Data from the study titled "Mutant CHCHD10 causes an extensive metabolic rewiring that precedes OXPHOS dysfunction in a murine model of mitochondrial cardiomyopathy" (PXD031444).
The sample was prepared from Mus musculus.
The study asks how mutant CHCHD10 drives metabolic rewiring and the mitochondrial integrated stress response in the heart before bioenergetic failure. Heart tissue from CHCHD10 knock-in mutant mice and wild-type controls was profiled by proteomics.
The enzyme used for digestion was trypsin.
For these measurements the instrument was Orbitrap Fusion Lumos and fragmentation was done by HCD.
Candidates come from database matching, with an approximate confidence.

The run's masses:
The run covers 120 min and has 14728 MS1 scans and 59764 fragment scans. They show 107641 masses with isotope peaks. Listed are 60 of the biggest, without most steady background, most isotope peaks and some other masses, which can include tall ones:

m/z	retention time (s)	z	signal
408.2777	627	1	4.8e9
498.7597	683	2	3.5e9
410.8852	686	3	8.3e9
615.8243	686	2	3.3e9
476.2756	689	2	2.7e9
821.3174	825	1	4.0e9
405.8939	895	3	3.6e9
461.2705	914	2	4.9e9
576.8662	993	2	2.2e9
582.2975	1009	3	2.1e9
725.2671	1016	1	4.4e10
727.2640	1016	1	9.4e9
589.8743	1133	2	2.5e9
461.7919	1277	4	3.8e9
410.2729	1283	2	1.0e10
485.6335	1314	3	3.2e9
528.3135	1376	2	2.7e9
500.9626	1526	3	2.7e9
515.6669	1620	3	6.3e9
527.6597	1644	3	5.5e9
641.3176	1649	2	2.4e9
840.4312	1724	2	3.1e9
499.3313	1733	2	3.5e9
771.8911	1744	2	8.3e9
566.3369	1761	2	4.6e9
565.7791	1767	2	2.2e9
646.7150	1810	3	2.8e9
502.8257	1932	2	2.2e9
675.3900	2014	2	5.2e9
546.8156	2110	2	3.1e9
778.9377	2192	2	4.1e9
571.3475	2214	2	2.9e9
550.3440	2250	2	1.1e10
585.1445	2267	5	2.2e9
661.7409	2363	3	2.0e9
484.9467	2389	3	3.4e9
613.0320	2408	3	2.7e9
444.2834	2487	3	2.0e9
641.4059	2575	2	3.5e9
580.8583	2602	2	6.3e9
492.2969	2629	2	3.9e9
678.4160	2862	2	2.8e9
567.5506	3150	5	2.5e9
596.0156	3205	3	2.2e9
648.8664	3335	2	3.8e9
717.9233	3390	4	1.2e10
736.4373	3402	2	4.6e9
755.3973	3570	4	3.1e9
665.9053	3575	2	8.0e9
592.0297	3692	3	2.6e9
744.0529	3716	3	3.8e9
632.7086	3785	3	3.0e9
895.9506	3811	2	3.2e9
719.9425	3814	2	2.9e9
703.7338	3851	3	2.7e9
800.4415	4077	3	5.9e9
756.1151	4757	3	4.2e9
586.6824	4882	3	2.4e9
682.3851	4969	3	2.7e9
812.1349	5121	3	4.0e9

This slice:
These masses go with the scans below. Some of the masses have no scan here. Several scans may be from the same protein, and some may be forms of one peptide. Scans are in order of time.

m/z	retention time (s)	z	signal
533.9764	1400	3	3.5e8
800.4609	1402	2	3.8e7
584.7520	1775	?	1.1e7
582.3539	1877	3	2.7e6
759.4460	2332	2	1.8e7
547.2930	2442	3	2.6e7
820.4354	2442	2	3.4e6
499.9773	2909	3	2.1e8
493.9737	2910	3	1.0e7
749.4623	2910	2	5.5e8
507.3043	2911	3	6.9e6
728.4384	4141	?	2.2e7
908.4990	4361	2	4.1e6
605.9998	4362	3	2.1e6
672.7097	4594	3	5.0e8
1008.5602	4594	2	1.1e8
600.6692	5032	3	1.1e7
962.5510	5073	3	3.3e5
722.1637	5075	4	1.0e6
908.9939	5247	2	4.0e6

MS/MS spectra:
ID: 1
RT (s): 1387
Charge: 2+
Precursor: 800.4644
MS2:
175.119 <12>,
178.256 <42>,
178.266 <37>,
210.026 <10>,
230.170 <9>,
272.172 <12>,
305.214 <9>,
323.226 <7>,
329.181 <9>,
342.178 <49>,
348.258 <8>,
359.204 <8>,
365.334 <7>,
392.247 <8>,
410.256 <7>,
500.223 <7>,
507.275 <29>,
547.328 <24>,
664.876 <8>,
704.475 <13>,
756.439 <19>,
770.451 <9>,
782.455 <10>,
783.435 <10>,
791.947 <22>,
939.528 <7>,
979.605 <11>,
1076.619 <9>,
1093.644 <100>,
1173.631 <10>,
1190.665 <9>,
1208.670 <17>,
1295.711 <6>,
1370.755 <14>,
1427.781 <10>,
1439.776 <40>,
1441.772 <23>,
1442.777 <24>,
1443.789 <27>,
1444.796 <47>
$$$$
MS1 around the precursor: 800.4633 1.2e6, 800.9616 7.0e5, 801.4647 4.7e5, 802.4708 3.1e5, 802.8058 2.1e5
Assigned peaks: 175.12: y1, 272.17: y2, 704.48: y3, 979.61: y5, 1093.64: y6, 547.33: y6++, 1208.67: y7, 392.25: b1, 507.28: b2, 664.88: b6++, 1076.62: y6-NH3, 791.95: parent-NH3++, 305.21: intact tag
Best hit: (tmtpro)-SN(deam)NFQK(tmtpro)PR
Chance of being right: 99%
Protein: Myosin-6 (Myh6, Q02566) (or a close relative)

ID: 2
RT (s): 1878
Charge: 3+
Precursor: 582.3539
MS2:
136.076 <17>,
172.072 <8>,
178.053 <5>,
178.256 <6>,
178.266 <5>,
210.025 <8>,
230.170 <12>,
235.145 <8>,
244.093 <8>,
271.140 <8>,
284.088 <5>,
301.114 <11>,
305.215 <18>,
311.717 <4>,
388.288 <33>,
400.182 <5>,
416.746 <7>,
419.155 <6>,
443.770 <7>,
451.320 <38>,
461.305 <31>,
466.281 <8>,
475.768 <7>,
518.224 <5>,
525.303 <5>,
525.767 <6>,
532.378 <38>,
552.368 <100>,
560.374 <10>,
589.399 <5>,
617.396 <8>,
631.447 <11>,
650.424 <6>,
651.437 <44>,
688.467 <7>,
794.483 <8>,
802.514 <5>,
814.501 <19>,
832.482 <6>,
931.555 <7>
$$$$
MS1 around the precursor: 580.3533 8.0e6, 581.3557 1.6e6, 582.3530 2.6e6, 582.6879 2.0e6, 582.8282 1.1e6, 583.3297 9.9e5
Assigned peaks: 451.32: y1, 552.37: y2, 651.44: y3, 814.50: y4, 532.38: b2, 631.45: b3, 688.47: b4, 802.51: b5, 931.56: b6, 466.28: b6++, 172.07: internal GN, 244.09: internal NE, 271.14: internal VGN, 301.11: internal GNE, 400.18: internal VGNE, 589.40: internal K(tmtpro)VG, 136.08: imm. Y, 305.22: intact tag
Best hit: VK(tmtpro)VGNEYVTK(tmtpro)
Chance of being right: 99%
Protein: Myosin-6 (Myh6, Q02566) (or a close relative)

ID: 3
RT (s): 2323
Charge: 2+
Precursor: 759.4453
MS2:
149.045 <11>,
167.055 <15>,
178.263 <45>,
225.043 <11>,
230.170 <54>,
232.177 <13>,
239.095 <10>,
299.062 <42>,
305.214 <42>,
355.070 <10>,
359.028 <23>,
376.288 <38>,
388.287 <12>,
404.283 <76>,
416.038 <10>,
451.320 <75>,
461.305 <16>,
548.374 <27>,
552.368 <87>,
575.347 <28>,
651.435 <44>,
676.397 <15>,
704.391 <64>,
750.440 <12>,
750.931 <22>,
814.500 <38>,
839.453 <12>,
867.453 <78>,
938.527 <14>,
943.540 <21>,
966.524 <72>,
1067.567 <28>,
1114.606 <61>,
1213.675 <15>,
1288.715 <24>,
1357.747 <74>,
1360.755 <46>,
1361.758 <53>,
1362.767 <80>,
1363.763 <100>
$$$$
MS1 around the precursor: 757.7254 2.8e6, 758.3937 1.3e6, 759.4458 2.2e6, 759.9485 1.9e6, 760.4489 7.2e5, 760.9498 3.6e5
Compared with scan 2, the neutral mass is about 227.16 Da lighter. Shared peaks include that scan's y1, y2, y3 and y4. Moved by the same mass: scan 2's b3 to 404.28 (b1 here), b4 to 461.31 (b2 here), b5 to 575.35 (b3 here), b6 to 704.39 (b4 here).
Assigned peaks: 451.32: y1, 552.37: y2, 651.44: y3, 814.50: y4, 943.54: y5, 1114.61: y7, 404.28: b1, 461.31: b2, 575.35: b3, 704.39: b4, 867.45: b5, 966.52: b6, 1067.57: b7, 376.29: a1, 676.40: a4, 839.45: a5, 938.53: a6, 750.44: parent-H2O++, 750.93: parent-NH3++, 305.21: intact tag
Best hit: (tmtpro)-VGNEYVTK(tmtpro)
Chance of being right: 99%
Protein: Myosin-6 (Myh6, Q02566) (or a close relative)

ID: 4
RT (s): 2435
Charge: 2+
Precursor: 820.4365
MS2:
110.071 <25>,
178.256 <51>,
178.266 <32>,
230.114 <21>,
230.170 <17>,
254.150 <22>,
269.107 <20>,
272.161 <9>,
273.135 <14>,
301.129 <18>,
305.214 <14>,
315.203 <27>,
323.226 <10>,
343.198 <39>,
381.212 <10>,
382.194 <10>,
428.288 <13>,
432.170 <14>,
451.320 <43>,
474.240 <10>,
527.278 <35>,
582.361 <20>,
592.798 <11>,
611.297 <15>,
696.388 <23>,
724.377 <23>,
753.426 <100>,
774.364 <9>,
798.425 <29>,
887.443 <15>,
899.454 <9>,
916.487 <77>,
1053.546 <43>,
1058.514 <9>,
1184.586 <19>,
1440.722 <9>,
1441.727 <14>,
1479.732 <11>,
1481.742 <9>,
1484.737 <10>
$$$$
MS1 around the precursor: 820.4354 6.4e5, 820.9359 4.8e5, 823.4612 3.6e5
Assigned peaks: 451.32: y1, 582.36: y2, 753.43: y4, 916.49: y5, 1053.55: y6, 527.28: y6++, 1184.59: y7, 592.80: y7++, 272.16: b3, 343.20: b4, 724.38: b7, 887.44: b8, 1058.51: b10, 899.45: y5-NH3, 254.15: b3-H2O, 315.20: a4, 696.39: a7, 230.11: internal TGA, 269.11: internal MH, 273.14: internal HY-CO, 301.13: internal HY, 432.17: internal MHY, 110.07: imm. H, 305.21: intact tag
Best hit: LTGAIMHYGNMK(tmtpro)
Chance of being right: 99%
Protein: Myosin-6 (Myh6, Q02566)

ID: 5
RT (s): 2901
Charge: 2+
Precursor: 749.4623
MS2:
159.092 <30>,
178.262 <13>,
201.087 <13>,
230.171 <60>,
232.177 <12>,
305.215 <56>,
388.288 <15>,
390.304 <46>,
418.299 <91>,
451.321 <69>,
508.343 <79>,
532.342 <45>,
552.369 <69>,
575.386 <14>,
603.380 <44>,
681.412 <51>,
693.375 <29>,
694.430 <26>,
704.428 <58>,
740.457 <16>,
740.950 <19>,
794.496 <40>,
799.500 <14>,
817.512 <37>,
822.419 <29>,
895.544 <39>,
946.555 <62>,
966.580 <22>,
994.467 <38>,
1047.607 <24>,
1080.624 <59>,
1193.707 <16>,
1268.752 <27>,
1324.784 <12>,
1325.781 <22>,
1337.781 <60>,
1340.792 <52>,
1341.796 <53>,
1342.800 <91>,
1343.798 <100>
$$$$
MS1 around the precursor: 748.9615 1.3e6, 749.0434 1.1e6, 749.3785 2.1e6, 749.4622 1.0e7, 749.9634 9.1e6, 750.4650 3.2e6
Assigned peaks: 451.32: y1, 552.37: y2, 681.41: y3, 794.50: y4, 895.54: y5, 966.58: y6, 1080.62: y7, 418.30: b1, 532.34: b2, 603.38: b3, 704.43: b4, 817.51: b5, 946.56: b6, 1047.61: b7, 799.50: b5-H2O, 390.30: a1, 575.39: a3, 740.46: parent-H2O++, 740.95: parent-NH3++, 305.22: intact tag
Best hit: (tmtpro)-INATLETK(tmtpro)
Chance of being right: 99%
Protein: Myosin-6 (Myh6, Q02566) (or a close relative)

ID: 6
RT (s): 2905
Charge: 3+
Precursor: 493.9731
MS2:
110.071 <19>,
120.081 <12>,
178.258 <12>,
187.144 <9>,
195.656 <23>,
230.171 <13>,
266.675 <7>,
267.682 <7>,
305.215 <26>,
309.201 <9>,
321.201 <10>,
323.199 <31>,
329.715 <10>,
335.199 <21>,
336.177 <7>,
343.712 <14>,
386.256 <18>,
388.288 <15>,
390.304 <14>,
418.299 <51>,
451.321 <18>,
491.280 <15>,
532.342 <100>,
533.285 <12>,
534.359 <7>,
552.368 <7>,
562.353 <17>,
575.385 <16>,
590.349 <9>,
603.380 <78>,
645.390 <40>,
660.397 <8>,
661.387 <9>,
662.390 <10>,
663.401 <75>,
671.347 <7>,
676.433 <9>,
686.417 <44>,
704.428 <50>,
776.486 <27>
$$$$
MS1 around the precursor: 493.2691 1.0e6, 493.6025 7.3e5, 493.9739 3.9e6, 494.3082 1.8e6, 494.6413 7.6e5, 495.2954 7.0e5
Compared with scan 5, this peptide measures about 18.01 Da lighter. The peaks in common include scan 5's b1, b2, b3, b4, y1 and y2. Moved by the same mass: scan 5's y3 to 663.40, y4 to 776.49.
Assigned peaks: 451.32: y1, 552.37: y2, 663.40: y3, 776.49: y4, 418.30: b1, 532.34: b2, 603.38: b3, 704.43: b4, 534.36: y2-H2O, 267.68: y2-H2O++, 645.39: y3-H2O, 323.20: y3-H2O++, 686.42: b4-H2O, 390.30: a1, 575.39: a3, 676.43: a4, 305.22: intact tag
Best hit: (tmtpro)-INATLE(-h2o)TK(tmtpro)
Chance of being right: 65%
Close rivals: (tmtpro)-INATLET(-h2o)K(tmtpro) [25%]
Protein: Myosin-6 (Myh6, Q02566) (or a close relative)

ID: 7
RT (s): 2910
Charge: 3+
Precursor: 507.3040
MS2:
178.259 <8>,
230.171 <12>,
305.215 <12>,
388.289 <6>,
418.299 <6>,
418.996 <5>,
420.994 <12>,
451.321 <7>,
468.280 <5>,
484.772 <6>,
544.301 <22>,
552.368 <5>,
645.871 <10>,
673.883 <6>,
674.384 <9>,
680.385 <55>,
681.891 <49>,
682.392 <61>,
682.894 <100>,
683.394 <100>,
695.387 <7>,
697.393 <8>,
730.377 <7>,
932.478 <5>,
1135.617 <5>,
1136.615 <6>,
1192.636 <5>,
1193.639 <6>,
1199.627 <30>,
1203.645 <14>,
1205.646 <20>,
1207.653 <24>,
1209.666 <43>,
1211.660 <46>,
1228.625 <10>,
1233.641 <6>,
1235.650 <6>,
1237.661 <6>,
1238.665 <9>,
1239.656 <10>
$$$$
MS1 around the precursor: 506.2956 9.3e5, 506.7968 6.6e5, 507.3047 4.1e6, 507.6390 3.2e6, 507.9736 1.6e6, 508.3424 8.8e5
Assigned peaks: no assignments
Best hit: no reliable match

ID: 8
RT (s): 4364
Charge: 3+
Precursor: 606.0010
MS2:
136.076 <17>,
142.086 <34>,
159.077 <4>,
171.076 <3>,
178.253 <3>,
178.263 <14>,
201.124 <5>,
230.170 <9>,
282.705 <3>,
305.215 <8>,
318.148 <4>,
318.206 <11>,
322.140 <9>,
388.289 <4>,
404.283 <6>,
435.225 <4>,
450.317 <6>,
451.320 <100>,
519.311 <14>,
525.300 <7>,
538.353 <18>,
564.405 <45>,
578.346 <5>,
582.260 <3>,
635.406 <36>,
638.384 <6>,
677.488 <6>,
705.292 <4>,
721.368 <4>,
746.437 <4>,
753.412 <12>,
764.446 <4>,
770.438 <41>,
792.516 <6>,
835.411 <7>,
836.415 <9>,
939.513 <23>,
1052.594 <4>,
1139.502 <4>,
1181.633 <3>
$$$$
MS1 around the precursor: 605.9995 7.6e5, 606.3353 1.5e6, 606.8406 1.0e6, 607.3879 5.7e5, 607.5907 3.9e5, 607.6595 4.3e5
Assigned peaks: 451.32: y1, 564.41: y2, 282.71: y2++, 677.49: y3, 792.52: y4, 159.08: b2, 322.14: b3, 435.23: b4, 582.26: b5, 1139.50: b11, 318.15: internal LM(ox)G, 136.08: imm. Y, 305.22: intact tag
Best hit: SAYLM(ox)GLNSADLLK(tmtpro)
Chance of being right: 99%
Protein: Myosin-6 (Myh6, Q02566) (or a close relative)

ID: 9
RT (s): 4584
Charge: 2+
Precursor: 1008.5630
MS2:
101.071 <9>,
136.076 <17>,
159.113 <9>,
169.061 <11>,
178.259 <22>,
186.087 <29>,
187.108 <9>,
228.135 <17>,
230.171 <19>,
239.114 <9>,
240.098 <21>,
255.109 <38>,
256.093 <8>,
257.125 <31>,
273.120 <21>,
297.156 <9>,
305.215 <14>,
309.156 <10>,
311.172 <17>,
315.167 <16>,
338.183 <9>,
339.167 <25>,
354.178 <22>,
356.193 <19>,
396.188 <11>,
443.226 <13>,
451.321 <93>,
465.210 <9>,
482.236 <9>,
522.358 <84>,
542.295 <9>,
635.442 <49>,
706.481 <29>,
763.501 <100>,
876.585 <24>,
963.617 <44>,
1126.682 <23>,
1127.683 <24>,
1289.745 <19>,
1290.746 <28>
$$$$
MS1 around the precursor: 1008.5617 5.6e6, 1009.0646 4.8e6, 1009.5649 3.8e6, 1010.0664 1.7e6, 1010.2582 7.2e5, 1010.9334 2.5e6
Assigned peaks: 451.32: y1, 522.36: y2, 635.44: y3, 706.48: y4, 763.50: y5, 876.59: y6, 963.62: y7, 1126.68: y8, 1289.75: y9, 186.09: b2, 273.12: b3, 169.06: b2-NH3, 255.11: b3-H2O, 256.09: b3-NH3, 354.18: b4-H2O, 482.24: b5-H2O, 159.11: internal SV-CO, 187.11: internal SV, 228.14: internal VQ, 257.13: internal QQ, 297.16: internal QSV-H2O, 315.17: internal QSV, 356.19: internal VQQ, 443.23: internal QSVQ, 101.07: imm. Q, 136.08: imm. Y, 305.22: intact tag, 1127.68: y8 isotope, 1290.75: y9 isotope
Best hit: GQSVQQVYYSIGALAK(tmtpro)
Chance of being right: 99%
Protein: Myosin-6 (Myh6, Q02566)

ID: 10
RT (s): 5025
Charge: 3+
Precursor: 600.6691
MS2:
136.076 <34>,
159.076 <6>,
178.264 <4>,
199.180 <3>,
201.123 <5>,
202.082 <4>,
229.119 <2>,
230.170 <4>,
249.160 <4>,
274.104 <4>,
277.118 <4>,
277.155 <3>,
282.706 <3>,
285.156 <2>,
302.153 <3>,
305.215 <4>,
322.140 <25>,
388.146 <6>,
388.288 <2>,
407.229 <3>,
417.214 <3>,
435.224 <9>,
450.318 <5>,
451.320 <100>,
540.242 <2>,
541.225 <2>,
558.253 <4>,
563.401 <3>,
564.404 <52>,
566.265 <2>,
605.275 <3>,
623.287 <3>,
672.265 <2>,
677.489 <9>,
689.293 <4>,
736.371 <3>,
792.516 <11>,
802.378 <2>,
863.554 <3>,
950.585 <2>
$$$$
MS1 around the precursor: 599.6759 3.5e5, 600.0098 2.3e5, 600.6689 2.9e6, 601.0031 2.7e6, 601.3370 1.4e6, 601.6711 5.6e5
Compared with scan 8, the neutral mass is about 16.00 Da lighter. The peaks in common include that scan's b2, b3, b4, y1, y2, y2++, y3 and y4. Shifted by that mass: that scan's b5 to 566.27.
Assigned peaks: 451.32: y1, 564.40: y2, 282.71: y2++, 677.49: y3, 792.52: y4, 863.55: y5, 950.59: y6, 159.08: b2, 322.14: b3, 435.22: b4, 566.27: b5, 623.29: b6, 736.37: b7, 417.21: b4-H2O, 605.28: b6-H2O, 407.23: a4, 201.12: internal DL-CO, 202.08: internal NS, 229.12: internal DL, 249.16: internal YL-CO, 274.10: internal SAD, 277.16: internal YL, 285.16: internal GLN, 302.15: internal LMG, 388.15: internal NSAD, 136.08: imm. Y, 305.22: intact tag
Best hit: SAYLMGLNSADLLK(tmtpro)
Chance of being right: 99%
Protein: Myosin-6 (Myh6, Q02566) (or a close relative)

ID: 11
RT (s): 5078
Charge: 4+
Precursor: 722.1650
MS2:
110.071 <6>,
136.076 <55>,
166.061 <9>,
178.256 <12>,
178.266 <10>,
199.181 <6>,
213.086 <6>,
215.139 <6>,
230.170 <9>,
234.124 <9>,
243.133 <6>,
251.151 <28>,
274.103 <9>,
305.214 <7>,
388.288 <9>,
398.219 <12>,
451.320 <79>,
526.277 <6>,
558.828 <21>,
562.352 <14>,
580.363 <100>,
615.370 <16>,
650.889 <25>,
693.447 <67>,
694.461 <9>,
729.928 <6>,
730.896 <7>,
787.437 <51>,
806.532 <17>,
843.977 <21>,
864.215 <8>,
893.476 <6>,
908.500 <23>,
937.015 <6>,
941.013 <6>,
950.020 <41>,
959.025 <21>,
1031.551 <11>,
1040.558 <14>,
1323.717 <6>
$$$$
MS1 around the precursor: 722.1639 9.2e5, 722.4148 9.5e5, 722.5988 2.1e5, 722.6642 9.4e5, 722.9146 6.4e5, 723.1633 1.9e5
Assigned peaks: 451.32: y1, 580.36: y2, 693.45: y3, 806.53: y4, 251.15: b2, 398.22: b3, 526.28: b5, 558.83: b8++, 615.37: b9++, 650.89: b10++, 729.93: b12++, 787.44: b13++, 843.98: b14++, 908.50: b15++, 959.03: b16++, 1040.56: b17++, 562.35: y2-H2O, 950.02: b16-H2O++, 1031.55: b17-H2O++, 215.14: internal IE-CO, 243.13: internal IE, 274.10: internal SAD, 110.07: imm. H, 136.08: imm. Y, 305.21: intact tag
Best hit: IHFGATGK(tmtpro)LASADIETYLLEK(tmtpro)
Chance of being right: 99%
Protein: Myosin-6 (Myh6, Q02566) (or a close relative)

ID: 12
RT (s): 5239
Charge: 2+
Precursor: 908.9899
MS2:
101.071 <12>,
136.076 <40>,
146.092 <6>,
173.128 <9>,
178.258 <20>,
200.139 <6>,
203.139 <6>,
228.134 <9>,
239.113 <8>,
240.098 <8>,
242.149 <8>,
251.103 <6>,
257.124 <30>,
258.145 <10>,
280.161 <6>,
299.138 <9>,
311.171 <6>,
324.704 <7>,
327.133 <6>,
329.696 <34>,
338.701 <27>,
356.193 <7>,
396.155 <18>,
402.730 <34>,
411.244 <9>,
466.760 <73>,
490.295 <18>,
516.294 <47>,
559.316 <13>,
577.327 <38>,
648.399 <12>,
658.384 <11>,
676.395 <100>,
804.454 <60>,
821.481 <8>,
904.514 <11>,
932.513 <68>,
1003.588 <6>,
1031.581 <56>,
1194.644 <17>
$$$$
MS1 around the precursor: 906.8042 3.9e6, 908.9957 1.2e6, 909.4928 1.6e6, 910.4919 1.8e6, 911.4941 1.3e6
Assigned peaks: 203.14: y2, 490.30: b2, 577.33: b3, 676.40: b4, 804.45: b5, 932.51: b6, 1031.58: b7, 1194.64: b8, 242.15: y3-H2O, 559.32: b3-H2O, 658.38: b4-H2O, 648.40: a4, 904.51: a6, 1003.59: a7, 200.14: internal VQ-CO, 228.13: internal VQ, 251.10: internal YS, 257.12: internal QQ, 258.15: internal SIG, 299.14: internal YY-CO, 327.13: internal YY, 356.19: internal VQQ, 101.07: imm. Q, 136.08: imm. Y
Best hit: (tmtpro)-GQSVQQVYYSIGAL
Chance of being right: 99%
Protein: Myosin-6 (Myh6, Q02566)

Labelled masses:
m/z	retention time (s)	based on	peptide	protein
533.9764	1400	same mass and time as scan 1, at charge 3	(tmtpro)-SN(deam)NFQK(tmtpro)PR	Myh6 (or a close relative)
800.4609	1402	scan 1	(tmtpro)-SN(deam)NFQK(tmtpro)PR	Myh6 (or a close relative)
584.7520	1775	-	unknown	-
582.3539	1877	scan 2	VK(tmtpro)VGNEYVTK(tmtpro)	Myh6 (or a close relative)
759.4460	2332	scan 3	(tmtpro)-VGNEYVTK(tmtpro)	Myh6 (or a close relative)
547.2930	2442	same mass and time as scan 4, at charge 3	LTGAIMHYGNMK(tmtpro)	Myh6
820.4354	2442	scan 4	LTGAIMHYGNMK(tmtpro)	Myh6
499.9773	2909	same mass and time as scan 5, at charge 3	(tmtpro)-INATLETK(tmtpro)	Myh6 (or a close relative)
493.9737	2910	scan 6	(tmtpro)-INATLE(-h2o)TK(tmtpro) (site uncertain)	Myh6 (or a close relative)
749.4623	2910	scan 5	(tmtpro)-INATLETK(tmtpro)	Myh6 (or a close relative)
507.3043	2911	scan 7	unknown	-
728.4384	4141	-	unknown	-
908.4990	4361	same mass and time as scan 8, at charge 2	SAYLM(ox)GLNSADLLK(tmtpro)	Myh6 (or a close relative)
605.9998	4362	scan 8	SAYLM(ox)GLNSADLLK(tmtpro)	Myh6 (or a close relative)
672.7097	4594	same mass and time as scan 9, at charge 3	GQSVQQVYYSIGALAK(tmtpro)	Myh6
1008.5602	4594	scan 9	GQSVQQVYYSIGALAK(tmtpro)	Myh6
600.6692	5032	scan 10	SAYLMGLNSADLLK(tmtpro)	Myh6 (or a close relative)
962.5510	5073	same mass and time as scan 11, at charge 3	IHFGATGK(tmtpro)LASADIETYLLEK(tmtpro)	Myh6 (or a close relative)
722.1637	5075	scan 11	IHFGATGK(tmtpro)LASADIETYLLEK(tmtpro)	Myh6 (or a close relative)
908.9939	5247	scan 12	(tmtpro)-GQSVQQVYYSIGAL	Myh6

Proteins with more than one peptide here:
- Scans 1, 2, 3, 4, 5, 6, 8, 9, 10, 11 and 12: 9 peptides of Myosin-6 (Myh6, Q02566). These scans cover residues 251-271, 353-364, 385-398, 405-430, 444-451 and 561-568 of its 1938 residues. 6 of the peptides could also come from a close relative.